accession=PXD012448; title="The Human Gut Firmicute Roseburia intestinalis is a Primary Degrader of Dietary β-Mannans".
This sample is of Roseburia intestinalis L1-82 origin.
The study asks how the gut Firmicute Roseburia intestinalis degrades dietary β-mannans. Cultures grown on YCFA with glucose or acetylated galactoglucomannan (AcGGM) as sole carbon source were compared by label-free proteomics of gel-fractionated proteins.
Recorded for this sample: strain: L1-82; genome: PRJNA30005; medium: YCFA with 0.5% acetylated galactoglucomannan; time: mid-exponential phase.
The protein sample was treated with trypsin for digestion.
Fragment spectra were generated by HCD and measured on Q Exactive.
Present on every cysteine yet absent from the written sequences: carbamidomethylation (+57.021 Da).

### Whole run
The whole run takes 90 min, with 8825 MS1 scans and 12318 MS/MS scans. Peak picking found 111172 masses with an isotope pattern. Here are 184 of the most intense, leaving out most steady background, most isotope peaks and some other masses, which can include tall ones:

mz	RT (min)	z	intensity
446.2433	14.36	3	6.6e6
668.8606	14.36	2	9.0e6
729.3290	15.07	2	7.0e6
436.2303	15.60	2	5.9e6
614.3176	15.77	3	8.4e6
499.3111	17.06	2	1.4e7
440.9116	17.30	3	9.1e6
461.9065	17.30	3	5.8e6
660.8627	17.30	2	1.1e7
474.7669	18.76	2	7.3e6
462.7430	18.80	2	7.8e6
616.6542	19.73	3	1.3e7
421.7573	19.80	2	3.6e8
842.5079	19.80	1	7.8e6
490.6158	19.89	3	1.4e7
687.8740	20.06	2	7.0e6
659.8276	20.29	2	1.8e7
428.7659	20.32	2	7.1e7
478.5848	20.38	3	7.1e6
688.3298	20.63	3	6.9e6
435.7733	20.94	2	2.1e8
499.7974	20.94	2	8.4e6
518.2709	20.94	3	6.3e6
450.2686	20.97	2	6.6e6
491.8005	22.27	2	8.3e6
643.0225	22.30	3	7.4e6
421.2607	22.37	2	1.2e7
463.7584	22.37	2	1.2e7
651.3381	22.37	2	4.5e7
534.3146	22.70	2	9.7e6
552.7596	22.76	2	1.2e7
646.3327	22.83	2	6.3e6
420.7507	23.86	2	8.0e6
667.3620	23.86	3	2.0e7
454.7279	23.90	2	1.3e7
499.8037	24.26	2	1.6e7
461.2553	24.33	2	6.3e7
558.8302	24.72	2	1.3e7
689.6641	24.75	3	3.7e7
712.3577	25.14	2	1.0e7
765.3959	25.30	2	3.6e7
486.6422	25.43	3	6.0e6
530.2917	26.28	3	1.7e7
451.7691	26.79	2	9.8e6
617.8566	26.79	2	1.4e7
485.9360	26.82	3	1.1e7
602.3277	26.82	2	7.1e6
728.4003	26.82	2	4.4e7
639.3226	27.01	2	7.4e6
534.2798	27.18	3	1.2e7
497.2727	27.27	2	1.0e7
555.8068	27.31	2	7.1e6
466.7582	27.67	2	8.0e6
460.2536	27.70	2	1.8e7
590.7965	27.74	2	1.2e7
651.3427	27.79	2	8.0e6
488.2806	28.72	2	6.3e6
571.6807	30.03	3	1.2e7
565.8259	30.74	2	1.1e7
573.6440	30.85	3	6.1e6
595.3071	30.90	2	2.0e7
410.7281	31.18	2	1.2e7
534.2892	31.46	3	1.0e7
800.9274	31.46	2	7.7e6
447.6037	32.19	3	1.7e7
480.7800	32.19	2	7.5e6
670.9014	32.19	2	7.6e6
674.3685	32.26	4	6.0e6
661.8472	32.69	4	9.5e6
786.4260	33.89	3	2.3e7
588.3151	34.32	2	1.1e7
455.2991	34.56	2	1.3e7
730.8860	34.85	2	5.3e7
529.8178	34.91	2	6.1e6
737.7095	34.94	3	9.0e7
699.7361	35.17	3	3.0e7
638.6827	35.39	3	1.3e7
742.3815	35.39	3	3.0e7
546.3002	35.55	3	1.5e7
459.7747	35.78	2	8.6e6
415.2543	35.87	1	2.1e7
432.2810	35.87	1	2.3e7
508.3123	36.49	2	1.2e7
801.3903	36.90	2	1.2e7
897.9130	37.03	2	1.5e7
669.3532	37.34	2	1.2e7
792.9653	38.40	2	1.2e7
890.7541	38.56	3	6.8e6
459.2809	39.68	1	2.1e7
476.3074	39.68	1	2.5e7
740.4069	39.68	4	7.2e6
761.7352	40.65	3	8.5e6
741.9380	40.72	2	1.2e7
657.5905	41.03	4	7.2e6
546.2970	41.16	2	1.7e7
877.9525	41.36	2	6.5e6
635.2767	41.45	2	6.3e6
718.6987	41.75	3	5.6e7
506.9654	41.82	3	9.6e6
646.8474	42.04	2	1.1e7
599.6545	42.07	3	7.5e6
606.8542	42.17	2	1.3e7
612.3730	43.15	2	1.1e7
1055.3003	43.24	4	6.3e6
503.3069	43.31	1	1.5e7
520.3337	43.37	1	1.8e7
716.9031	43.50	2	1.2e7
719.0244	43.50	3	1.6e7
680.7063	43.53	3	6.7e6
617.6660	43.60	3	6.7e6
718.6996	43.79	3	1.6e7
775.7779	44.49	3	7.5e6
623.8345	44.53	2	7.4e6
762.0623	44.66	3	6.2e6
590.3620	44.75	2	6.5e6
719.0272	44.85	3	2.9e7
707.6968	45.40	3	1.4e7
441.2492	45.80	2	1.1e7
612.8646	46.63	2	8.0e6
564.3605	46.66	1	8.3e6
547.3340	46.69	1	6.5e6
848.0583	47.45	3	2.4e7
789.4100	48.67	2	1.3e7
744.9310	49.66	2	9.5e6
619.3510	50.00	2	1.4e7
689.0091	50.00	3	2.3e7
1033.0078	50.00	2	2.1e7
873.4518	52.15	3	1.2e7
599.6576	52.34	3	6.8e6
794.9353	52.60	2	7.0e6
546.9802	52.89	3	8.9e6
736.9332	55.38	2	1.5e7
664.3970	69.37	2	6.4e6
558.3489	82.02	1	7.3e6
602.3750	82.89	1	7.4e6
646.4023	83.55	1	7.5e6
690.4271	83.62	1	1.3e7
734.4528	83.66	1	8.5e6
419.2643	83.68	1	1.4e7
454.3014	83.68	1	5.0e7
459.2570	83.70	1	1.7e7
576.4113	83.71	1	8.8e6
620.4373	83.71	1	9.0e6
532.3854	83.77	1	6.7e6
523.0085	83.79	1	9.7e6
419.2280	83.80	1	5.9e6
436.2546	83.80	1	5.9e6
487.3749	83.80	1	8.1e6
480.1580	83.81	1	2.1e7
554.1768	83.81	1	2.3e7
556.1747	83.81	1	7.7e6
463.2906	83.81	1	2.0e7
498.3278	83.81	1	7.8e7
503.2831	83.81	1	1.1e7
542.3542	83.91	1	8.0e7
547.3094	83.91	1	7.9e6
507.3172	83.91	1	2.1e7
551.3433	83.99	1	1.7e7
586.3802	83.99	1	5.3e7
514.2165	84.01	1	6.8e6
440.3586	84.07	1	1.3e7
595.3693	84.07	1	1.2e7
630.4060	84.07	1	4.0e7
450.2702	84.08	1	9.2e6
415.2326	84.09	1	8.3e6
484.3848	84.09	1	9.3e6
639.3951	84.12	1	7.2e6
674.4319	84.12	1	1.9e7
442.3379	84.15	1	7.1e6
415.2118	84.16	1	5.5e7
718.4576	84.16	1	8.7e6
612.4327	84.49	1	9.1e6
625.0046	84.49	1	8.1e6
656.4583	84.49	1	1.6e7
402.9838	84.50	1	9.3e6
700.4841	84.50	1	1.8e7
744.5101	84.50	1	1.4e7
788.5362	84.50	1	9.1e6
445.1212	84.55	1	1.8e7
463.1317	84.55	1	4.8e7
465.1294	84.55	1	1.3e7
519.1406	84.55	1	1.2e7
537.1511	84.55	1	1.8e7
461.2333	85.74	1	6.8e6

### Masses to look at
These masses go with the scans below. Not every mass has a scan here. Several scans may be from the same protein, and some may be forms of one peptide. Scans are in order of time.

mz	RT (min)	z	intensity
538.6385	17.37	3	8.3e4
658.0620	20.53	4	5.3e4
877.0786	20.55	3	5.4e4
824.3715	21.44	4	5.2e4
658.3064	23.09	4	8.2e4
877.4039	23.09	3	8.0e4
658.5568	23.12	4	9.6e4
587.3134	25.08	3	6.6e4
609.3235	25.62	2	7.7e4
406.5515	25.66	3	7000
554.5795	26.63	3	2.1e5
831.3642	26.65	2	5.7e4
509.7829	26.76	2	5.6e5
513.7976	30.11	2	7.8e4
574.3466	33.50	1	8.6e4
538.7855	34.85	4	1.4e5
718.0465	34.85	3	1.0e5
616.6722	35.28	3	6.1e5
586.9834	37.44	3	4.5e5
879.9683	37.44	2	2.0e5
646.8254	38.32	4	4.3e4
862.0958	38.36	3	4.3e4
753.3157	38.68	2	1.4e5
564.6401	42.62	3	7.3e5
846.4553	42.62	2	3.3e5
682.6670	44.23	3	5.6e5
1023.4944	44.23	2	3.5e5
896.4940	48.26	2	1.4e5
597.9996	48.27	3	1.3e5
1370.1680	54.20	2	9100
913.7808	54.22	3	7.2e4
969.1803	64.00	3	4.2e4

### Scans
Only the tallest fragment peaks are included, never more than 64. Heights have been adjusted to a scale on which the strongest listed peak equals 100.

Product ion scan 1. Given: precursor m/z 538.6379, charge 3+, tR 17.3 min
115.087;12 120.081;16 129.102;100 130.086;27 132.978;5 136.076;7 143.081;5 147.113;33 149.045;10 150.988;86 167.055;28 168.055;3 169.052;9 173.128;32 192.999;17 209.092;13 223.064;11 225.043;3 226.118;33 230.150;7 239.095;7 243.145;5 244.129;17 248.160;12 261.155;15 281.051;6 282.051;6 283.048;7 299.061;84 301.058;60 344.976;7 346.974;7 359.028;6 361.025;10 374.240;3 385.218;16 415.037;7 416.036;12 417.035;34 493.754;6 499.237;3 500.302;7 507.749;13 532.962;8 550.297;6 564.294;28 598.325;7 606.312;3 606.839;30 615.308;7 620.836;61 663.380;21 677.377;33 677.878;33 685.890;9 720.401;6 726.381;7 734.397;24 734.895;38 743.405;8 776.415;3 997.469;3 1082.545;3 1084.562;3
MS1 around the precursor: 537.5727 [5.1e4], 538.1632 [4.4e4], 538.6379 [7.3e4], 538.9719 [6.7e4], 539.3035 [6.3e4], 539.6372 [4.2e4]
Assigned peaks:
y1-H2O	129.102
y1-NH3	130.086
y1	147.113
y2-H2O	243.145
y2-NH3	244.129
y2	261.155
y3	374.240
b3	385.218
b8-NH3^2	499.237
y8^2	500.302
b8^2	507.749
parent-NH3^3	532.962
b9^2	564.294
b5	615.308
b10^2	620.836
b11^2	677.377
b11^2+i	677.878
y12-H2O^2	720.401
b12^2	734.397
b12^2+i	734.895
b8-NH3	997.469
Candidate: RLDTENRELLLNK
Match confidence: secure, 99%

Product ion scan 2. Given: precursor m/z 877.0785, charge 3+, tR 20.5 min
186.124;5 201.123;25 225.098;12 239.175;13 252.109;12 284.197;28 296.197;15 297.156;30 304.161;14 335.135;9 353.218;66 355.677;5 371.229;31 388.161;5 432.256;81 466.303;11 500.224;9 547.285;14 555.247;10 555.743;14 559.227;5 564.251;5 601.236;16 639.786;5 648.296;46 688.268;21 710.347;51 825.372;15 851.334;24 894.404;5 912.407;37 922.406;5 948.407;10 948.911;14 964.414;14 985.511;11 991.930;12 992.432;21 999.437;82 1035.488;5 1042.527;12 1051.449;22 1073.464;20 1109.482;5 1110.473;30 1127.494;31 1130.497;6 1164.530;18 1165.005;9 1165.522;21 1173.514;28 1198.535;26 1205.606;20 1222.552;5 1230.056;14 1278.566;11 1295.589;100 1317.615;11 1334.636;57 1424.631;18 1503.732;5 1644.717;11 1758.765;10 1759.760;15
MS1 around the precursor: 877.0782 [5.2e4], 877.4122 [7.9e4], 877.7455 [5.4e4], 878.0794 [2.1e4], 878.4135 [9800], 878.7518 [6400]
Assigned peaks:
internal-IS	201.123
internal-SH	225.098
internal-HN	252.109
b3	284.197
internal-PAQ	297.156
y2	304.161
internal-NGY	335.135
b4-H2O	353.218
y5^2	355.677
b4	371.229
internal-YSH	388.161
y3	432.256
b5-H2O	466.303
y8^2	500.224
y4	547.285
y9-H2O^2	555.247
y9-NH3^2	555.743
y9^2	564.251
y11-NH3^2	639.786
y11^2	648.296
y5	710.347
y6	825.372
y7-H2O	894.404
y7	912.407
y16^2	948.407
y16^2+i	948.911
b9	985.511
y17^2	991.930
y17^2+i	992.432
y8	999.437
b10	1042.527
y18^2	1073.464
y9-H2O	1109.482
y9-NH3	1110.473
y9	1127.494
y20-NH3^2	1165.005
y20^2	1173.514
y10	1198.535
b11	1205.606
y21^2	1230.056
y11-NH3	1278.566
y11	1295.589
b12-NH3	1317.615
b12	1334.636
y12	1424.631
y14	1644.717
y15	1758.765
y15+i	1759.760
Candidate: AVISIYSHNGYEPAQSSDYDKER
Match confidence: secure, 99%

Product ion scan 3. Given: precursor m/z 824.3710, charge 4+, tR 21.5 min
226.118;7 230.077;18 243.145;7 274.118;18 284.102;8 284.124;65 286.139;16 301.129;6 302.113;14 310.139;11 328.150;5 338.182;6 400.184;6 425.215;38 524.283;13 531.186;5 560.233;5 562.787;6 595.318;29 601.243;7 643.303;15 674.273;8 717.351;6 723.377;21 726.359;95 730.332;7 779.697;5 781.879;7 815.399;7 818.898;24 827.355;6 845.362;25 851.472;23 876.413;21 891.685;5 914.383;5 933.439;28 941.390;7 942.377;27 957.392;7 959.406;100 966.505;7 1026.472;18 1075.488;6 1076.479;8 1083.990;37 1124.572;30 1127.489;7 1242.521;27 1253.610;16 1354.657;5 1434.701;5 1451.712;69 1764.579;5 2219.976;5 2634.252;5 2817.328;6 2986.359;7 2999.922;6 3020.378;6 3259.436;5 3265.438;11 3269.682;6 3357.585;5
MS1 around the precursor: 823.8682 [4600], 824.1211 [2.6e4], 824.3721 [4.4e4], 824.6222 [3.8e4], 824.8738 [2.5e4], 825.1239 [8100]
Assigned peaks:
internal-QP	226.118
internal-DN	230.077
internal-NK	243.145
internal-DW-CO	274.118
internal-PAD	284.124
b3	286.139
internal-WN	301.129
internal-DW	302.113
internal-PTE-H2O	310.139
internal-PTE	328.150
y2	338.182
b4	400.184
y3	425.215
y4	524.283
internal-DWND	531.186
y10^2	562.787
y5	595.318
internal-PTEGTD	601.243
b6	643.303
y13-H2O^2	717.351
y6	723.377
y13^2	726.359
b7	730.332
y14-NH3^2	781.879
y15^2	818.898
b8-H2O	827.355
b8	845.362
y7	851.472
y16^2	876.413
y17^2	933.439
b9-H2O	941.390
b9-NH3	942.377
b9	959.406
y8	966.505
y18^2	1026.472
y19^2	1083.990
y10	1124.572
b11	1127.489
b12	1242.521
y11	1253.610
y12	1354.657
y13	1451.712
y20-H2O	2219.976
Candidate: DGLNKDSDNPADWNDGQPTEGTDKQAVSYR with an M+1 precursor
Match confidence: secure, 99%

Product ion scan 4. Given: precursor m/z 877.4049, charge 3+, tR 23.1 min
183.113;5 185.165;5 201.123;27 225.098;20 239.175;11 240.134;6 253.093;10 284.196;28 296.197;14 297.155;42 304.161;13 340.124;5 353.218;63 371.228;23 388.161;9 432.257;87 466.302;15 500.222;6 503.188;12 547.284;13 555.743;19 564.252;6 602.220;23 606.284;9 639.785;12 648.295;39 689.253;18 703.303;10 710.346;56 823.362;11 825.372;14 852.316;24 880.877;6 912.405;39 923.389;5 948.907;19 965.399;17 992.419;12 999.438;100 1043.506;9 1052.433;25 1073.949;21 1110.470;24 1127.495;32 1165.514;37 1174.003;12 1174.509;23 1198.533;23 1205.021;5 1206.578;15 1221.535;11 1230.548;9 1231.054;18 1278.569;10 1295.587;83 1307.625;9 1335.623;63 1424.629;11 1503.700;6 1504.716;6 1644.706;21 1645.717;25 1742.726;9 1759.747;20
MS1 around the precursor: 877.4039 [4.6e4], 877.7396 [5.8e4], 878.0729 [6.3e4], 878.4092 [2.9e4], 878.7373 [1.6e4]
Compared with scan 2, this peptide measures about 0.98 Da heavier. Recurring here: scan 2's y8^2, y9, y9^2, y10, y11, y11^2, y12 and y14. Moved by the same mass, divided by the ion's charge: scan 2's b10 to 1043.506, b11 to 1206.578, b12 to 1335.623, y15 to 1759.747, y16^2 to 948.907.
Assigned peaks:
internal-IS-H2O	183.113
internal-IS	201.123
internal-SH	225.098
internal-HN[+0.9840]	253.093
b3	284.196
internal-PAQ	297.155
y2	304.161
internal-SHN[+0.9840]	340.124
b4-H2O	353.218
b4	371.228
internal-YSH	388.161
y3	432.257
b5-H2O	466.302
y8^2	500.222
internal-YSHN[+0.9840]	503.188
y4	547.284
y9-NH3^2	555.743
y9^2	564.252
y11-NH3^2	639.785
y11^2	648.295
y5	710.346
y6	825.372
y7	912.405
y16^2	948.907
y17^2	992.419
y8	999.438
b10	1043.506
y18^2	1073.949
y9-NH3	1110.470
y9	1127.495
y20^2	1174.003
y20^2+i	1174.509
y10	1198.533
b11	1206.578
y21-H2O^2	1221.535
y21^2	1230.548
y21^2+i	1231.054
y11-NH3	1278.569
y11	1295.587
a12	1307.625
b12	1335.623
y12	1424.629
b14	1503.700
b14+i	1504.716
y14	1644.706
y14+i	1645.717
y15-NH3	1742.726
y15	1759.747
Candidate: AVISIYSHN[+0.9840]GYEPAQSSDYDKER
Match confidence: probable, 95%

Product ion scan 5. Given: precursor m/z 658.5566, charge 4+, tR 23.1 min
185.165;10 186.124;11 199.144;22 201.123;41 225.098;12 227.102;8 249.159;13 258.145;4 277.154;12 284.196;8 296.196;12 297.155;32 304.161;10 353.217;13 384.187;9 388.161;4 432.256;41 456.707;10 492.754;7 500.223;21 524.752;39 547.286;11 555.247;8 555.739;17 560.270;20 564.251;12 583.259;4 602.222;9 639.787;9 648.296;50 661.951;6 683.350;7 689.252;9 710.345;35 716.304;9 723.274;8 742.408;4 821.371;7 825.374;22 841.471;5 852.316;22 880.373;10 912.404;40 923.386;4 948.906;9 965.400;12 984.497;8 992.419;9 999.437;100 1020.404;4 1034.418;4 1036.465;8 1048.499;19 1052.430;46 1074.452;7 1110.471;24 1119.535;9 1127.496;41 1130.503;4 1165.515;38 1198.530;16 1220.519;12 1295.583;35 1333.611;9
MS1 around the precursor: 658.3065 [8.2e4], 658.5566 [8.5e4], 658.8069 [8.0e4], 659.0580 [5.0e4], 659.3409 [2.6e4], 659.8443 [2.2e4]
Assigned peaks:
internal-IS	201.123
internal-SH	225.098
internal-EP	227.102
internal-IY-CO	249.159
internal-KE	258.145
internal-IY	277.154
b3	284.196
internal-PAQ	297.155
y2	304.161
b4-H2O	353.217
internal-PAQS	384.187
internal-YSH	388.161
y3	432.256
y7^2	456.707
y8^2	500.223
y4	547.286
y9-H2O^2	555.247
y9-NH3^2	555.739
y9^2	564.251
y11-NH3^2	639.787
y11^2	648.296
y17^3	661.951
y5	710.345
y18^3	716.304
y6	825.374
y15^2	880.373
y7	912.404
y16^2	948.906
y17^2	992.419
y8	999.437
y9-NH3	1110.471
y9	1127.496
y19^2	1130.503
y10	1198.530
y11	1295.583
Candidate: AVISIYSHN[+0.9840]GYEPAQSSDYDKER with an M+1 precursor
Match confidence: probable, 90%

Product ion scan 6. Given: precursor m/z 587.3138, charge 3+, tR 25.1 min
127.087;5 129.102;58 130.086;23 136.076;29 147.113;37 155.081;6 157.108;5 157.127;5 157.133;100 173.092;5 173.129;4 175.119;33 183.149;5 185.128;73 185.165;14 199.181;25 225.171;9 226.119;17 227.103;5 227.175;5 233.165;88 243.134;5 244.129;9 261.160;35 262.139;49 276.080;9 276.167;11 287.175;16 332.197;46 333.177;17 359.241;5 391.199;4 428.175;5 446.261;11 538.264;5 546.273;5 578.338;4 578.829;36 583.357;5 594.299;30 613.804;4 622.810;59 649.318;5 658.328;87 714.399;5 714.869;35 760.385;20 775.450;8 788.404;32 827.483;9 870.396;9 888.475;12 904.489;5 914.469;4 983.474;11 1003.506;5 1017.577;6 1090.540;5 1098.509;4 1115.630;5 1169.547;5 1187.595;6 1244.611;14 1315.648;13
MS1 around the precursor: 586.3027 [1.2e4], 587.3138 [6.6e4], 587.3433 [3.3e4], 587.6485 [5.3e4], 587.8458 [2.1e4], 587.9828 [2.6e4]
Assigned peaks:
internal-GP-CO	127.087
y1-H2O	129.102
y1-NH3	130.086
y1	147.113
internal-GP	155.081
a2	157.133
b2	185.128
internal-AGP	226.119
internal-LF-CO	233.165
internal-EL	243.134
y2-H2O	244.129
internal-LF	261.160
y2	262.139
b3	332.197
y3	333.177
y4	446.261
y11^2	594.299
y12-H2O^2	613.804
y12^2	622.810
y13^2	658.328
y14^2	714.869
y7	760.385
y15^2	788.404
y8	888.475
y9	1003.506
y10	1090.540
y11	1187.595
y12	1244.611
y13	1315.648
Candidate: ALFIAGPSDKGQELADK
Match confidence: secure, 99%

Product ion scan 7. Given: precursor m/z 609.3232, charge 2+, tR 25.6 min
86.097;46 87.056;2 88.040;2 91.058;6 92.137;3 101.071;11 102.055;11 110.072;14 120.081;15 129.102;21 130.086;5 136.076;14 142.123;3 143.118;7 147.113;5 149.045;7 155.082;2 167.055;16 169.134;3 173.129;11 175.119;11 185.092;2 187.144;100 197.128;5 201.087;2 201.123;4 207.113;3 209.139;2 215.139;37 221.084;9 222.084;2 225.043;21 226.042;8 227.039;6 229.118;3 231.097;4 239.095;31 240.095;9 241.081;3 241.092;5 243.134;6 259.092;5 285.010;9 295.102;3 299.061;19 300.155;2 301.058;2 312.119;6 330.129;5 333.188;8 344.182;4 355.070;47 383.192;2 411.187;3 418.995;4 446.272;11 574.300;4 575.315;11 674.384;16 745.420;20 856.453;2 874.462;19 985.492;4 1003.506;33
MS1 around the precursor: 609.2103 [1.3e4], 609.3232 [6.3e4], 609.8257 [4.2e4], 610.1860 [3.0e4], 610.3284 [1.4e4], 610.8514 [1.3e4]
Assigned peaks:
L/I immonium	86.097
E immonium	102.055
y1	175.119
a2	187.144
b2-H2O	197.128
internal-EA	201.087
internal-VE-CO	201.123
b2	215.139
internal-VE	229.118
internal-EE-CO	231.097
internal-EE-H2O	241.081
internal-LE	243.134
internal-EE	259.092
internal-EAV	300.155
internal-EEA-H2O	312.119
internal-EEA	330.129
y3	333.188
b3	344.182
y4	446.272
y5	575.315
y6	674.384
y7	745.420
y8-H2O	856.453
y8	874.462
y9-H2O	985.492
y9	1003.506
Candidate: TLEEAVEIGTR
Match confidence: secure, 99%

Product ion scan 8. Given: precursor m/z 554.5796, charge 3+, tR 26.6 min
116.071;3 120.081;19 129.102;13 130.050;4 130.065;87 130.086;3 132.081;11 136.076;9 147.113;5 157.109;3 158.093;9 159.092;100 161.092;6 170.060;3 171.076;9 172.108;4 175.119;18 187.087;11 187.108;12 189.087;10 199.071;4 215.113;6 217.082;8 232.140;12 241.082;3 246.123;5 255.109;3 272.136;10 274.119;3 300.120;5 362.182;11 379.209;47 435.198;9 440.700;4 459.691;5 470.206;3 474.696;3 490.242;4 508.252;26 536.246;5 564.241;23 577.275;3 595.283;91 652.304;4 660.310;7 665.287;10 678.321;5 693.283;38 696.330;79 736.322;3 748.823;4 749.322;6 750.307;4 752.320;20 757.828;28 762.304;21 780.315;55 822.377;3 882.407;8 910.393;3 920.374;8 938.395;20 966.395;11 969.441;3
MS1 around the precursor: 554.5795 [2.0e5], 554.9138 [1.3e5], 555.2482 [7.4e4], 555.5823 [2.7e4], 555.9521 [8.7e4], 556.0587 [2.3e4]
Assigned peaks:
F immonium	120.081
Y immonium	136.076
y1-H2O	157.109
y1-NH3	158.093
W immonium	159.092
internal-TS-CO	161.092
internal-TS-H2O	171.076
y1	175.119
internal-TS	189.087
internal-ES-H2O	199.071
y2-NH3	215.113
internal-ES	217.082
y2	232.140
internal-SW-CO	246.123
b2-NH3	255.109
b2	272.136
internal-SW	274.119
y3-NH3	362.182
y3	379.209
b3	435.198
b7-H2O^2	474.696
y4-H2O	490.242
y4	508.252
a4	536.246
b4	564.241
y5-H2O	577.275
y5	595.283
a5	665.287
y6-H2O	678.321
b5	693.283
y6	696.330
a6	752.320
b6-H2O	762.304
b6	780.315
y7	882.407
a7	938.395
b7	966.395
y8	969.441
Candidate: RDYEESWTSEFGR
Match confidence: secure, 99%

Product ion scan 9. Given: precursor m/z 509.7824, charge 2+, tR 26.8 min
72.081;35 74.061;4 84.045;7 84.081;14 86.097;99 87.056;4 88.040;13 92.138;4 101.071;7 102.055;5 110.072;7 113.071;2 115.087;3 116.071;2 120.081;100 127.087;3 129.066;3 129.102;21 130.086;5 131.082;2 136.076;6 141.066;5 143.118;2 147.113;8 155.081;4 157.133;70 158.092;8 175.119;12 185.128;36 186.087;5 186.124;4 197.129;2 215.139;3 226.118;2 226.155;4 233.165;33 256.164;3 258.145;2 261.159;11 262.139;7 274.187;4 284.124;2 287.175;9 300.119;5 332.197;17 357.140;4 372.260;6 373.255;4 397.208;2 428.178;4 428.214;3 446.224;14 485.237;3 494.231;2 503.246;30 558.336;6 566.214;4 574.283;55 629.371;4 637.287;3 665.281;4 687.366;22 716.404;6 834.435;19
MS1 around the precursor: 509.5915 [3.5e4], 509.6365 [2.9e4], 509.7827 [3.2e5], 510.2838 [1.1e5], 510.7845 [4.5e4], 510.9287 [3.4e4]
Compared with scan 6, the neutral mass is about 741.37 Da lighter. Shared peaks include that scan's b2, b3, y1 and y2. Moved by the same mass: that scan's y11 to 446.224 (y4 here), y12 to 503.246 (y5 here), y13 to 574.283 (y6 here).
Assigned peaks:
K-NH3 immonium	84.081
L/I immonium	86.097
D immonium	88.040
internal-AG-CO	101.071
F immonium	120.081
internal-GP-CO	127.087
internal-AG	129.066
y1-H2O	129.102
y1-NH3	130.086
y1	147.113
internal-GP	155.081
a2	157.133
b2	185.128
internal-AGP	226.118
internal-LF-CO	233.165
internal-LF	261.159
y2	262.139
internal-PSD	300.119
b3	332.197
internal-GPSD	357.140
y4-H2O	428.214
y4	446.224
y5-H2O	485.237
y5	503.246
y6	574.283
y7	687.366
y8	834.435
Candidate: ALFIAGPSDK
Match confidence: secure, 99%

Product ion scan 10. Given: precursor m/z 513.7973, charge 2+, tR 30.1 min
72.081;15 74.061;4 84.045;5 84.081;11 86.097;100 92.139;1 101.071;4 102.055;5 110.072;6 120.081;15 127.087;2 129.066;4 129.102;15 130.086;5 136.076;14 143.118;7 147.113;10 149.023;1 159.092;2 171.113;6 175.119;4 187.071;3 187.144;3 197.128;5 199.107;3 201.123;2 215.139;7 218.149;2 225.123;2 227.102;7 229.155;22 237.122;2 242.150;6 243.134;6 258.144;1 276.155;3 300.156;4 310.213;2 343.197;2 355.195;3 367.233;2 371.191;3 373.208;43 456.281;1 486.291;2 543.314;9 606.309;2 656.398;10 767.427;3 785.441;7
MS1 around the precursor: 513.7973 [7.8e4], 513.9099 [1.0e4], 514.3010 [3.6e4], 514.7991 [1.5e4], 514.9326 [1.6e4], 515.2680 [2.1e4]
Assigned peaks:
E-H2O immonium	84.045
K-NH3 immonium	84.081
L/I immonium	86.097
a2	101.071
E immonium	102.055
b2	129.066
y1-H2O	129.102
y1-NH3	130.086
internal-GL-CO	143.118
y1	147.113
internal-GL	171.113
internal-PE-CO	199.107
internal-LE-CO	215.139
internal-LE-H2O	225.123
internal-PE	227.102
b3	242.150
internal-LE	243.134
y2-H2O	258.144
y2	276.155
internal-GLE	300.156
a4	343.197
y3-H2O	355.195
b4	371.191
y3	373.208
y4	486.291
y5	543.314
y6	656.398
y7-H2O	767.427
y7	785.441
Candidate: AGLELGIPEK
Match confidence: secure, 99%

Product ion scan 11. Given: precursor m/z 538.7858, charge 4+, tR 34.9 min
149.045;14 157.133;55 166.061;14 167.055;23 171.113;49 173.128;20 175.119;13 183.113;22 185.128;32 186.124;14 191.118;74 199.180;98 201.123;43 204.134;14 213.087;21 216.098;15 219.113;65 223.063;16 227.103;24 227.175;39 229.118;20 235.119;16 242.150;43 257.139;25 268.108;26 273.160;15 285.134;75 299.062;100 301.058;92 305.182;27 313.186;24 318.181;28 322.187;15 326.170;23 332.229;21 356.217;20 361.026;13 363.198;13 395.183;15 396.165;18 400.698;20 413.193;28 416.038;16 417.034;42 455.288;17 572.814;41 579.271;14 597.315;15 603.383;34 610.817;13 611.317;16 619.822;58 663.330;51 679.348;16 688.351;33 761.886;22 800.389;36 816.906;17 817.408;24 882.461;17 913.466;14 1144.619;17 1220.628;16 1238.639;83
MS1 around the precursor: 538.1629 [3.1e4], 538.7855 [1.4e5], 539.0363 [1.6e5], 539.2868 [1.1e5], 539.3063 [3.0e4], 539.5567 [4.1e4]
Assigned peaks:
b2	171.113
y3	305.182
internal-AIQ	313.186
b3	318.181
internal-PEV	326.170
y7^2	400.698
internal-QFH	413.193
y11-H2O^2	610.817
y11-H2O^2+i	611.317
y11^2	619.822
y6	663.330
y12-H2O^2	679.348
y12^2	688.351
y13^2	761.886
y7	800.389
y14-H2O^2	816.906
y14-NH3^2	817.408
y15^2	882.461
y8	913.466
y11-H2O	1220.628
y11	1238.639
Candidate: GLFAIQFHPEVLHTQEGTK
Match confidence: secure, 98%

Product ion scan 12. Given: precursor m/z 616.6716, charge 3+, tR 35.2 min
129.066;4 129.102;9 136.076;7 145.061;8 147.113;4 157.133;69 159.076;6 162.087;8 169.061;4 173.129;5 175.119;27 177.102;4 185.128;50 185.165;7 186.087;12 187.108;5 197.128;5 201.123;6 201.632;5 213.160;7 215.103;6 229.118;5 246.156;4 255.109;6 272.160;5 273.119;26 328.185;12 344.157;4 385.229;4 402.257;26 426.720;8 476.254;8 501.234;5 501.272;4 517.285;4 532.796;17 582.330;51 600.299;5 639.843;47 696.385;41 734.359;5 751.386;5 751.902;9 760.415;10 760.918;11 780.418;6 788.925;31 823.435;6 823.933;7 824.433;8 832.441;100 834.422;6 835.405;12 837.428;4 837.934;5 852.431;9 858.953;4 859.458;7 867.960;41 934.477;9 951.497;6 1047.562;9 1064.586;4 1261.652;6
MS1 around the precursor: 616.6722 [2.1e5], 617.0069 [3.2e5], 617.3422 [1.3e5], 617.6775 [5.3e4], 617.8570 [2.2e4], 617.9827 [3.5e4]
Assigned peaks:
Y immonium	136.076
internal-SG	145.061
a2	157.133
internal-AS	159.076
internal-VT-CO	173.129
y1	175.119
b2	185.128
internal-VL-CO	185.165
internal-GQ	186.087
internal-DV-CO	187.108
internal-VT	201.123
y3^2	201.632
internal-VL	213.160
internal-DV	215.103
internal-ID	229.118
internal-SGQ-H2O	255.109
b3	272.160
internal-SGQ	273.119
internal-IDV	328.185
internal-ASGQ	344.157
y3-NH3	385.229
y3	402.257
y7^2	426.720
y8^2	476.254
y4	517.285
y9^2	532.796
y10^2	582.330
y11^2	639.843
y12^2	696.385
y6-NH3	734.359
y6	751.386
y13-NH3^2	751.902
y13^2	760.415
y13^2+i	760.918
y14-NH3^2	780.418
y14^2	788.925
y15-H2O^2	823.435
y15-NH3^2	823.933
y15-NH3^2+i	824.433
y15^2	832.441
y7-H2O	834.422
y7-NH3	835.405
y7	852.431
y16-H2O^2	858.953
y16-H2O^2+i	859.458
y16^2	867.960
y8-NH3	934.477
y8	951.497
y9-NH3	1047.562
y9	1064.586
y11-NH3	1261.652
Candidate: LASGQIDVLVTYADARR
Match confidence: secure, 99%

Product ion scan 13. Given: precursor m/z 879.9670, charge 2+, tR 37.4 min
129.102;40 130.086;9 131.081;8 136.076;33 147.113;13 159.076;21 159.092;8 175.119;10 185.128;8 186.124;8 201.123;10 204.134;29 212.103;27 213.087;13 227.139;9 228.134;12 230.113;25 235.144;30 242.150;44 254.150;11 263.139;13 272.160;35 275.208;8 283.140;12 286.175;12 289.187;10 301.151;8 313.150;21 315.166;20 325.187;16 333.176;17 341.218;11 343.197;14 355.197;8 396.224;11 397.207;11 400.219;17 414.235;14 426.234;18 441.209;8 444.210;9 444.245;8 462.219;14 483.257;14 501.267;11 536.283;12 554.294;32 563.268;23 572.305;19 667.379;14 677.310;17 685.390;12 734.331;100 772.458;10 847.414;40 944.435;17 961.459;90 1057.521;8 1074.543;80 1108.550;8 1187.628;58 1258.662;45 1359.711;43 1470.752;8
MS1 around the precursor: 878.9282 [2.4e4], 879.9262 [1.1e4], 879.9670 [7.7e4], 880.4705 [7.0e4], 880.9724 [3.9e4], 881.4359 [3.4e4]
Assigned peaks:
y1-H2O	129.102
y1-NH3	130.086
a2	131.081
y1	147.113
b2	159.076
internal-AI	185.128
y2-H2O	186.124
y2	204.134
internal-QT-H2O	212.103
internal-IN	228.134
internal-QT	230.113
internal-IQ	242.150
b3-H2O	254.150
b3	272.160
internal-QTA-H2O	283.140
internal-TAL	286.175
internal-QTA	301.151
y3-H2O	315.166
internal-IQT-H2O	325.187
y3	333.176
internal-LIN	341.218
internal-IQT	343.197
b4	400.219
internal-AIQT	414.235
y4-H2O	444.210
y4	462.219
b5-H2O	483.257
b5	501.267
b6-H2O	554.294
y5	563.268
b6	572.305
b7-H2O	667.379
y6	677.310
b7	685.390
y7	734.331
y8	847.414
y9-NH3	944.435
y9	961.459
y10-NH3	1057.521
y10	1074.543
y11	1187.628
y12	1258.662
y13	1359.711
y14-NH3	1470.752
Candidate: SAIQTALINIGNTEEGK
Match confidence: secure, 99%

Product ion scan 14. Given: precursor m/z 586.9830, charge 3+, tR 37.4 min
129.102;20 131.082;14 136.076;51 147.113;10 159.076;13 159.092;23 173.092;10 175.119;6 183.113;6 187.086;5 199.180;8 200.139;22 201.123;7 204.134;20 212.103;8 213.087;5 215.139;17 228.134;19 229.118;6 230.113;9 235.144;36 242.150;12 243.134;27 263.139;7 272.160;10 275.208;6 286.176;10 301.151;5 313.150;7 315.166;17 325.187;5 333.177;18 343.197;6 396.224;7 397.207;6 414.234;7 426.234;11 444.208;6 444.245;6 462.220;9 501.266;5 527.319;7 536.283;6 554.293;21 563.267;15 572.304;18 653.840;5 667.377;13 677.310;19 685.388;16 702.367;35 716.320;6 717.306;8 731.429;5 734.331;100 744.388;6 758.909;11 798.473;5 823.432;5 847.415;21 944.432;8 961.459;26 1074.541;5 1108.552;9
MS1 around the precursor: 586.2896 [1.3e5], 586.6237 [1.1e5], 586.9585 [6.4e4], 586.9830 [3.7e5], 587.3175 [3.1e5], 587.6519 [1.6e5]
The same neutral mass as scan 13, in a different charge state and at about the same time. The peaks in common include that scan's y3, y4, y5, y6, y7, y8, y9 and y10.
Assigned peaks:
y1-H2O	129.102
a2	131.082
y1	147.113
b2	159.076
internal-TA	173.092
internal-IN-CO	200.139
y2	204.134
internal-QT-H2O	212.103
internal-IN	228.134
internal-QT	230.113
internal-IQ	242.150
b3	272.160
internal-TAL	286.176
internal-QTA	301.151
y3-H2O	315.166
internal-IQT-H2O	325.187
y3	333.177
internal-IQT	343.197
internal-AIQT	414.234
y4-H2O	444.208
y4	462.220
b5	501.266
b6-H2O	554.293
y5	563.267
b6	572.304
b7-H2O	667.377
y6	677.310
b7	685.388
y7-H2O	716.320
y7-NH3	717.306
y7	734.331
y14^2	744.388
b8	798.473
y8	847.415
y9-NH3	944.432
y9	961.459
y10	1074.541
Candidate: SAIQTALINIGNTEEGK
Match confidence: secure, 99%

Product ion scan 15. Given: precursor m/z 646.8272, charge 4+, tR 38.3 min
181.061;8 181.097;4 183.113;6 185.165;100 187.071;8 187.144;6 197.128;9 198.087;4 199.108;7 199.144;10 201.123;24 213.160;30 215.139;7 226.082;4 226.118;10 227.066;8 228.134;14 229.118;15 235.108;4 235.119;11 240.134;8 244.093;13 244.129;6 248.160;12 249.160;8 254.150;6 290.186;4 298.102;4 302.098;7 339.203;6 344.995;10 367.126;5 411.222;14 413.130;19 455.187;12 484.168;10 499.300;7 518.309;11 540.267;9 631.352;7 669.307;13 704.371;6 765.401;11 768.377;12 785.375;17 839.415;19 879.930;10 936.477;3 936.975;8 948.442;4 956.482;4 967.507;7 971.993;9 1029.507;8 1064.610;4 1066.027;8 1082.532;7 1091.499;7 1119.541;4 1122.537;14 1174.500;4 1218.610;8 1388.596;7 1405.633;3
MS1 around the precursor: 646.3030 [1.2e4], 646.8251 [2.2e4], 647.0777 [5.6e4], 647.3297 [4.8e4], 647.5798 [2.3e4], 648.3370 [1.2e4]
Assigned peaks:
a2	185.165
internal-DA	187.071
internal-EV-CO	201.123
b2	213.160
internal-VQ	228.134
internal-EV	229.118
internal-QD	244.093
internal-DK	244.129
y2	248.160
internal-DAD	302.098
y3	411.222
y4	540.267
y5	669.307
y6	768.377
y7	839.415
y14^2	879.930
y15^2	936.477
y8	967.507
y16^2	971.993
y17^2	1029.507
y9	1082.532
y19^2	1122.537
Candidate: IVQDADAIYREEVDKAVEEYTK
Match confidence: secure, 99%

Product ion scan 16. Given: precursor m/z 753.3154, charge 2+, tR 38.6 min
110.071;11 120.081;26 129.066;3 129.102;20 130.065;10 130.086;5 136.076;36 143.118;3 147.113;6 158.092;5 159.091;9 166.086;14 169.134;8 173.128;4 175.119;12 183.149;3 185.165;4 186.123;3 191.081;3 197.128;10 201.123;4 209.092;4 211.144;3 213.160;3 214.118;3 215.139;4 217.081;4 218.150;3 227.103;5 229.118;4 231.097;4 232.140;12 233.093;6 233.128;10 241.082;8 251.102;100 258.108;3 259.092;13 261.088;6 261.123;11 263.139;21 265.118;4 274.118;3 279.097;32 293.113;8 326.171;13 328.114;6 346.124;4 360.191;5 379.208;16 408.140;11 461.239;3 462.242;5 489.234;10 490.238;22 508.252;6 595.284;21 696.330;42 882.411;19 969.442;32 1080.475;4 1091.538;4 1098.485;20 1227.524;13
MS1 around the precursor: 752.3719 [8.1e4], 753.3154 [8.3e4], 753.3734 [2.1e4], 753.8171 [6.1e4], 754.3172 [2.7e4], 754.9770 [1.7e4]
Compared with scan 8, the neutral mass is about 156.10 Da lighter. Shared peaks include scan 8's y1, y2, y3, y4, y5, y6, y7 and y8. Moved by the same mass: scan 8's b3 to 279.097 (b2 here), b4 to 408.140 (b3 here).
Assigned peaks:
F immonium	120.081
Y immonium	136.076
y1-NH3	158.092
W immonium	159.091
y1	175.119
internal-ES	217.081
internal-EE-CO	231.097
y2	232.140
internal-EE-H2O	241.082
a2	251.102
internal-EE	259.092
b2-H2O	261.088
internal-YE-CO	265.118
internal-SW	274.118
b2	279.097
internal-YE	293.113
internal-EES-H2O	328.114
internal-EES	346.124
y3	379.208
b3	408.140
y4-H2O	490.238
y4	508.252
y5	595.284
y6	696.330
y7	882.411
y8	969.442
y9-H2O	1080.475
y9	1098.485
y10	1227.524
Candidate: DYEESWTSEFGR
Match confidence: secure, 99%

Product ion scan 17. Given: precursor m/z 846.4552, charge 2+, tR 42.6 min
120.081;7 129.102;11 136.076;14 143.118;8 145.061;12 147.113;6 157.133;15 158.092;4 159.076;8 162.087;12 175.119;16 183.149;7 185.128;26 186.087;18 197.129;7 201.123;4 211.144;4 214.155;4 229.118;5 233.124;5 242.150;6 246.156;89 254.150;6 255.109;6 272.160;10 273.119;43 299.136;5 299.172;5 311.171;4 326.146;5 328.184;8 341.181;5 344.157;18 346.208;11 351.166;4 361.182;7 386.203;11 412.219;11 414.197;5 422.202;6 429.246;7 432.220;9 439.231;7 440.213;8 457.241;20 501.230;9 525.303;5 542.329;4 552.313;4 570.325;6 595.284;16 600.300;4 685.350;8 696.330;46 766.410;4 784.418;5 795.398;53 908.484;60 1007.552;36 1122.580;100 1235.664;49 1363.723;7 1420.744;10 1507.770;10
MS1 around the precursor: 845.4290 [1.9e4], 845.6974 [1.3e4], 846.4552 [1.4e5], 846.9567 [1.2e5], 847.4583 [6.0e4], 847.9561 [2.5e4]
Compared with scan 12, this peptide measures about 156.10 Da lighter. Shared peaks include scan 12's b2, b3 and y1. Shifted by that mass: that scan's y3 to 246.156 (y2 here), y4 to 361.182 (y3 here), y6 to 595.284 (y5 here), y7 to 696.330 (y6 here), y8 to 795.398 (y7 here).
Assigned peaks:
Y immonium	136.076
internal-SG	145.061
a2	157.133
y1-NH3	158.092
internal-AS	159.076
y1	175.119
b2	185.128
internal-GQ	186.087
internal-VT	201.123
internal-QI-CO	214.155
internal-ID	229.118
internal-QI	242.150
y2	246.156
b3-H2O	254.150
internal-SGQ-H2O	255.109
b3	272.160
internal-SGQ	273.119
internal-GQI	299.172
b4-H2O	311.171
internal-IDV	328.184
y3-NH3	344.157
y3	361.182
internal-SGQI	386.203
internal-GQID	414.197
a5	429.246
y4	432.220
b5-H2O	439.231
b5-NH3	440.213
b5	457.241
a6	542.329
b6-H2O	552.313
b6	570.325
y5	595.284
b7	685.350
y6	696.330
b8-H2O	766.410
b8	784.418
y7	795.398
y8	908.484
y9	1007.552
y10	1122.580
y11	1235.664
y12	1363.723
y13	1420.744
y14	1507.770
Candidate: LASGQIDVLVTYADAR
Match confidence: secure, 99%

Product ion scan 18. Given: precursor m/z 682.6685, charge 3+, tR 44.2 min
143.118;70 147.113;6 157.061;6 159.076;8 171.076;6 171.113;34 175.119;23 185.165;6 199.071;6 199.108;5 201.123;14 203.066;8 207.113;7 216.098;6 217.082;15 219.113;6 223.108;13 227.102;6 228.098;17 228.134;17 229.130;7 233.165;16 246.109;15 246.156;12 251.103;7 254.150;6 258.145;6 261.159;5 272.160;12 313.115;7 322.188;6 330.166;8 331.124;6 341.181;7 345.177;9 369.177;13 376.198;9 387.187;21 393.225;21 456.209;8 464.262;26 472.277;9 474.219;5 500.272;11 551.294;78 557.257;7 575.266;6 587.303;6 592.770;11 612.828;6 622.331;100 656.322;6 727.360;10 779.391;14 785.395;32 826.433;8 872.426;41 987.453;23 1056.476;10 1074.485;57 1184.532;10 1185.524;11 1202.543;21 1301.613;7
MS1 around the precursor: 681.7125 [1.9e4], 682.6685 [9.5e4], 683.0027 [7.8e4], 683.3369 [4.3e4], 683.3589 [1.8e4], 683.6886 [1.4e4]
Assigned peaks:
a2	143.118
internal-SA	159.076
b2	171.113
y1	175.119
internal-TD-H2O	199.071
internal-LS	201.123
internal-SD	203.066
internal-QS	216.098
internal-TD	217.082
internal-AF	219.113
internal-SY-CO	223.108
internal-SSA-H2O	228.098
internal-VQ	228.134
y2-NH3	229.130
internal-SSA	246.109
y2	246.156
internal-SY	251.103
b3-H2O	254.150
internal-SAV	258.145
b3	272.160
internal-QSD-H2O	313.115
internal-ITD	330.166
internal-QSD	331.124
internal-SSAV	345.177
b4-H2O	369.177
y3-NH3	376.198
b4	387.187
y3	393.225
y4	464.262
a5	472.277
b5	500.272
y5	551.294
b6	587.303
y11-H2O^2	592.770
y6	622.331
b7-H2O	656.322
b8-H2O	727.360
y7	785.395
b9-H2O	826.433
y8	872.426
y9	987.453
y10-H2O	1056.476
y10	1074.485
y11-H2O	1184.532
y11-NH3	1185.524
y11	1202.543
y12	1301.613
Candidate: GITDLSSAVQSDSYASAFAR
Match confidence: secure, 99%

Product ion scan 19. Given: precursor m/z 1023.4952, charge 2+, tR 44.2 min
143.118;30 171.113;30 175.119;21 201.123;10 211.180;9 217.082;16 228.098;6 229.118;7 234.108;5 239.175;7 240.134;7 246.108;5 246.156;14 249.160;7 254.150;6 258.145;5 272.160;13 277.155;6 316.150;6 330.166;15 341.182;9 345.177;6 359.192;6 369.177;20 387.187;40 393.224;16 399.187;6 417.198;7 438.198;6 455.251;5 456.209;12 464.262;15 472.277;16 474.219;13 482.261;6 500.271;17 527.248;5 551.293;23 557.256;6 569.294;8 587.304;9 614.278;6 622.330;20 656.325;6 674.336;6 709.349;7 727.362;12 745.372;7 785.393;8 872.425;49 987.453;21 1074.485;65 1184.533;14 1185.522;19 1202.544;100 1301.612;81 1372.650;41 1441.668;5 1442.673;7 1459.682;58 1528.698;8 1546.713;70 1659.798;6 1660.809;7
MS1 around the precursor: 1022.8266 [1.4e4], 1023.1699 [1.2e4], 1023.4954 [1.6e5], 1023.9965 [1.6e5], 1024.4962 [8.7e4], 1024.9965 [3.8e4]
The same neutral mass as scan 18, in a different charge state and at about the same time. The peaks in common include that scan's y5, y6, y7, y8, y9, y10, y11 and y12.
Assigned peaks:
a2	143.118
b2	171.113
y1	175.119
internal-LS	201.123
internal-TD	217.082
internal-SSA-H2O	228.098
internal-DL	229.118
internal-SAV-H2O	240.134
internal-SSA	246.108
y2	246.156
b3-H2O	254.150
internal-SAV	258.145
b3	272.160
internal-DLS	316.150
internal-ITD	330.166
internal-SSAV	345.177
a4	359.192
b4-H2O	369.177
b4	387.187
y3	393.224
internal-TDLS	417.198
y4	464.262
a5	472.277
b5-H2O	482.261
b5	500.271
y5	551.293
b6-H2O	569.294
b6	587.304
y6	622.330
b7-H2O	656.325
b7	674.336
b8-H2O	727.362
b8	745.372
y7	785.393
y8	872.425
y9	987.453
y10	1074.485
y11-H2O	1184.533
y11-NH3	1185.522
y11	1202.544
y12	1301.612
y13	1372.650
y14-H2O	1441.668
y14-H2O+i	1442.673
y14	1459.682
y15-H2O	1528.698
y15	1546.713
y16	1659.798
y16+i	1660.809
Candidate: GITDLSSAVQSDSYASAFAR
Match confidence: secure, 99%

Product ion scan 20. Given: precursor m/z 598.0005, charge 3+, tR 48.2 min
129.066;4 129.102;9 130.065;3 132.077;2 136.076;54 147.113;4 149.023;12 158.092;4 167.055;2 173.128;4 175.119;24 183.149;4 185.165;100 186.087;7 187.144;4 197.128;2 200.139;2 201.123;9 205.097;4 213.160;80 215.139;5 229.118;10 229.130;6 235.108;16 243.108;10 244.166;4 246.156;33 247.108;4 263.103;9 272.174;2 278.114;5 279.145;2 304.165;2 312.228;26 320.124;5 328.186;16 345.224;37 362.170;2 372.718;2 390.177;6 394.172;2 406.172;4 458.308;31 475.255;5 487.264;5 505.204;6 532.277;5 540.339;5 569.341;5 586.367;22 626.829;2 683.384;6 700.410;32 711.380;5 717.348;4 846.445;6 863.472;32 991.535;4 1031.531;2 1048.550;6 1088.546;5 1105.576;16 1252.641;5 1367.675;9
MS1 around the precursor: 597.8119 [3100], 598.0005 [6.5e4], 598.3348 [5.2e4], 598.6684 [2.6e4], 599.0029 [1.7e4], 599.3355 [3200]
Assigned peaks:
Y immonium	136.076
y1-NH3	158.092
y1	175.119
a2	185.165
internal-GQ	186.087
internal-ID-CO	201.123
internal-FG	205.097
b2	213.160
internal-ID	229.118
y2-NH3	229.130
internal-DF-CO	235.108
internal-NQ	243.108
y2	246.156
internal-DF	263.103
internal-YN	278.114
b3	312.228
internal-DFG	320.124
internal-VID	328.186
y3	345.224
internal-FGGQ	390.177
internal-QYN	406.172
y4	458.308
internal-VIDF	475.255
b5	540.339
y5-NH3	569.341
y5	586.367
y11^2	626.829
y6-NH3	683.384
y6	700.410
y7-NH3	846.445
y7	863.472
y8	991.535
y9-NH3	1031.531
y9	1048.550
y10-NH3	1088.546
y10	1105.576
y11	1252.641
y12	1367.675
Candidate: VIVIDFGGQYNQLVAR
Match confidence: secure, 99%

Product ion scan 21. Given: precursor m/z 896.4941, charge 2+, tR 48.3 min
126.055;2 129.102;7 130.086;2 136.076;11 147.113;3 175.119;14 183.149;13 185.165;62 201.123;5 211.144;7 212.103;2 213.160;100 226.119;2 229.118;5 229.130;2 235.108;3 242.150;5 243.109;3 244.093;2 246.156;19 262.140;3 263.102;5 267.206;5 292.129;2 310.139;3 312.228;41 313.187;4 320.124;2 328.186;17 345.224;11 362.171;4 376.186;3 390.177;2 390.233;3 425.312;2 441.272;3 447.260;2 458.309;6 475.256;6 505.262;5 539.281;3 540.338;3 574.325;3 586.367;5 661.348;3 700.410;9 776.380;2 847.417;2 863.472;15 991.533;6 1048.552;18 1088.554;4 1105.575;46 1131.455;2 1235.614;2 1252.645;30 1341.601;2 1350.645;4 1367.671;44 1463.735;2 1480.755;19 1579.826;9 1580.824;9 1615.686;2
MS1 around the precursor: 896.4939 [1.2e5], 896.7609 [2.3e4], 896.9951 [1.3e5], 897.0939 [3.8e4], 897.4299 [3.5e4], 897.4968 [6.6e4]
The same neutral mass as scan 20, in a different charge state and at about the same time. The peaks in common include that scan's y5, y6, y7, y8, y9, y10, y11 and y12.
Assigned peaks:
Y immonium	136.076
y1	175.119
a2	185.165
internal-ID-CO	201.123
b2	213.160
internal-ID	229.118
y2-NH3	229.130
internal-DF-CO	235.108
internal-QL	242.150
internal-NQ	243.109
y2	246.156
internal-DF	263.102
internal-QY	292.129
b3	312.228
internal-DFG	320.124
internal-VID	328.186
y3	345.224
internal-IDF	376.186
internal-FGGQ	390.177
b4	425.312
internal-IVID	441.272
y4	458.309
internal-VIDF	475.256
b5	540.338
y5	586.367
y6	700.410
y7	863.472
y8	991.533
y9	1048.552
y10-NH3	1088.554
y10	1105.575
y11-NH3	1235.614
y11	1252.645
y12-NH3	1350.645
y12	1367.671
y13-NH3	1463.735
y13	1480.755
y14	1579.826
y14+i	1580.824
Candidate: VIVIDFGGQYNQLVAR
Match confidence: secure, 99%

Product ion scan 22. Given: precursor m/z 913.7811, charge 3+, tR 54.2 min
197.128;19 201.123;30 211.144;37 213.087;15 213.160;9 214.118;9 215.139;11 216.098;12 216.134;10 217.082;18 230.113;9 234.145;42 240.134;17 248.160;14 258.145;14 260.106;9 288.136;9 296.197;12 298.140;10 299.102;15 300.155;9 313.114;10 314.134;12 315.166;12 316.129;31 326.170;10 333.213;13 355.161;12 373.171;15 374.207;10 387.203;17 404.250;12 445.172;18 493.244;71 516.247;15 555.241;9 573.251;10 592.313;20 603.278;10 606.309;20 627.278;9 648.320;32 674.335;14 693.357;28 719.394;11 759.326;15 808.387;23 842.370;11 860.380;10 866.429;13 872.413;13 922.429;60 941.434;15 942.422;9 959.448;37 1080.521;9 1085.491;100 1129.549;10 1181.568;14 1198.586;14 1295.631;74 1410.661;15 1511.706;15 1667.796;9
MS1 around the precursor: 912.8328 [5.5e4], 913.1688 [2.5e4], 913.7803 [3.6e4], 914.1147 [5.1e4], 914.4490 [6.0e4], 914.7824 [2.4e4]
Assigned peaks:
b2	201.123
internal-PI	211.144
internal-DP	213.087
internal-VI	213.160
internal-NV	214.118
internal-TN	216.098
y2-H2O	216.134
internal-TD	217.082
y2	234.145
internal-GVT-H2O	240.134
internal-GVT	258.145
internal-VC	260.106
internal-WE-CO	288.136
internal-TDP	314.134
internal-TNV	315.166
internal-WE	316.129
internal-DPI	326.170
y3	333.213
internal-GVTD	373.171
internal-PIY	374.207
b3	387.203
internal-WEE	445.172
y4	493.244
b4	516.247
y5	592.313
internal-PIYND	603.278
b5-H2O	627.278
y11^2	648.320
y6	693.357
y7	808.387
b7-H2O	842.370
b7	860.380
y8	922.429
b8-H2O	941.434
b8-NH3	942.422
b8	959.448
y9	1085.491
b10	1129.549
y10	1198.586
y11	1295.631
y12	1410.661
y13	1511.706
y15	1667.796
Candidate: SIWEETNVIGVTDPIYNDTVCVSK
Match confidence: secure, 99%

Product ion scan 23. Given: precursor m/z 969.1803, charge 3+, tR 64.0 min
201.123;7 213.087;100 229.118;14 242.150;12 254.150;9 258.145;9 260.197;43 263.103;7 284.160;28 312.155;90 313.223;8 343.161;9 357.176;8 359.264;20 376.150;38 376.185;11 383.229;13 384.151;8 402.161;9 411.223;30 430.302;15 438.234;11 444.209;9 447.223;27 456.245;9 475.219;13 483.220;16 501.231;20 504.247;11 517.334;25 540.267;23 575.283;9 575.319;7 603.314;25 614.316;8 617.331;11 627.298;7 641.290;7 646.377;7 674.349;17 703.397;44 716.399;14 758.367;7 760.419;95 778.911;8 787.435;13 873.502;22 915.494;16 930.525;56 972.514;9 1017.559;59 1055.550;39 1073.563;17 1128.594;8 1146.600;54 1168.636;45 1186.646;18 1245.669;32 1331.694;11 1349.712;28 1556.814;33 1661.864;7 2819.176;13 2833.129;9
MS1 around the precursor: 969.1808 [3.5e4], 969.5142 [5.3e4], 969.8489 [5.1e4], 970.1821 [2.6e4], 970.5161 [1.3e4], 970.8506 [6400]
Assigned peaks:
internal-VE-CO	201.123
internal-PD	213.087
internal-VE	229.118
b3	242.150
internal-SGL	258.145
y2	260.197
internal-DF	263.103
internal-PDV	312.155
internal-GAVD	343.161
internal-LGGE	357.176
y3	359.264
internal-YPD	376.150
internal-DFL	376.185
internal-PDVV	411.223
y4	430.302
b5-H2O	438.234
internal-DFLA	447.223
b5	456.245
internal-YPDV	475.219
y5	517.334
internal-PDVVE	540.267
a6	575.319
b6	603.314
internal-PDVVES	627.298
y6	646.377
y7	703.397
b7	716.399
y8	760.419
y16^2	778.911
b8	787.435
y9	873.502
b9	915.494
y10	930.525
b10	972.514
y11	1017.559
b11-H2O	1055.550
b11	1073.563
y12-H2O	1128.594
y12	1146.600
b12-H2O	1168.636
b12	1186.646
y13	1245.669
b13-H2O	1331.694
b13	1349.712
y16	1556.814
Candidate: IGAVDFLAQGTIYPDVVESGLGGESAVIK
Match confidence: secure, 99%

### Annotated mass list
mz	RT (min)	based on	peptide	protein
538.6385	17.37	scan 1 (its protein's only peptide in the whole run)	RLDTENRELLLNK	zapA (rests on one peptide)
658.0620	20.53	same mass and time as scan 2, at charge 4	AVISIYSHNGYEPAQSSDYDKER	phnD
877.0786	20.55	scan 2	AVISIYSHNGYEPAQSSDYDKER	phnD
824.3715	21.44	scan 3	DGLNKDSDNPADWNDGQPTEGTDKQAVSYR with an M+1 precursor	phnD
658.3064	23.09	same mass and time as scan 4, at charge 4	AVISIYSHN[+0.9840]GYEPAQSSDYDKER	phnD
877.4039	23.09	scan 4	AVISIYSHN[+0.9840]GYEPAQSSDYDKER	phnD
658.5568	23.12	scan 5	AVISIYSHN[+0.9840]GYEPAQSSDYDKER with an M+1 precursor	phnD
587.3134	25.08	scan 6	ALFIAGPSDKGQELADK	phnD
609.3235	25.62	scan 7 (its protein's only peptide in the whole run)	TLEEAVEIGTR	psuK (rests on one peptide)
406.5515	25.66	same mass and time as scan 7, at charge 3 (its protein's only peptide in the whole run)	TLEEAVEIGTR	psuK (rests on one peptide)
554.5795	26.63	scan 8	RDYEESWTSEFGR	phnD
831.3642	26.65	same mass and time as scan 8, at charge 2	RDYEESWTSEFGR	phnD
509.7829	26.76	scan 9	ALFIAGPSDK	phnD
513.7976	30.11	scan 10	AGLELGIPEK	guaA
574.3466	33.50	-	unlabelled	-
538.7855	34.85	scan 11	GLFAIQFHPEVLHTQEGTK	guaA
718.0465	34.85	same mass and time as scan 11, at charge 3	GLFAIQFHPEVLHTQEGTK	guaA
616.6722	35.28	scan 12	LASGQIDVLVTYADARR	phnD
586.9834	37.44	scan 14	SAIQTALINIGNTEEGK	phnD
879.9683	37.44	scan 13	SAIQTALINIGNTEEGK	phnD
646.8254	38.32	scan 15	IVQDADAIYREEVDKAVEEYTK	guaA
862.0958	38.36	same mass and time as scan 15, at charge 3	IVQDADAIYREEVDKAVEEYTK	guaA
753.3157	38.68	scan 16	DYEESWTSEFGR	phnD
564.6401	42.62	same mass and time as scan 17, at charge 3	LASGQIDVLVTYADAR	phnD
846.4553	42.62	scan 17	LASGQIDVLVTYADAR	phnD
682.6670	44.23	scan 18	GITDLSSAVQSDSYASAFAR	phnD
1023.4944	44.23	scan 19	GITDLSSAVQSDSYASAFAR	phnD
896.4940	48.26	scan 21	VIVIDFGGQYNQLVAR	guaA
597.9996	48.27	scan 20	VIVIDFGGQYNQLVAR	guaA
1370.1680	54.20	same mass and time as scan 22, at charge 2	SIWEETNVIGVTDPIYNDTVCVSK	phnD
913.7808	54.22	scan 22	SIWEETNVIGVTDPIYNDTVCVSK	phnD
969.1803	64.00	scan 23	IGAVDFLAQGTIYPDVVESGLGGESAVIK	guaA

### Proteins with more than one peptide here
- Scans 2, 3, 4, 5, 6, 8, 9, 12, 13, 14, 16, 17, 18, 19 and 22: 11 peptides of Phosphate/phosphite/phosphonate ABC transporter, periplasmic binding protein (phnD, C7G5W6). These scans cover residues 158-204, 246-294, 297-320 and 331-370 of its 383 residues.
- Scans 10, 11, 15, 20, 21 and 23: 5 peptides of GMP synthase [glutamine-hydrolyzing] (guaA, C7G557). These scans cover residues 6-21, 162-180, 316-344, 376-385 and 412-433 of its 524 residues.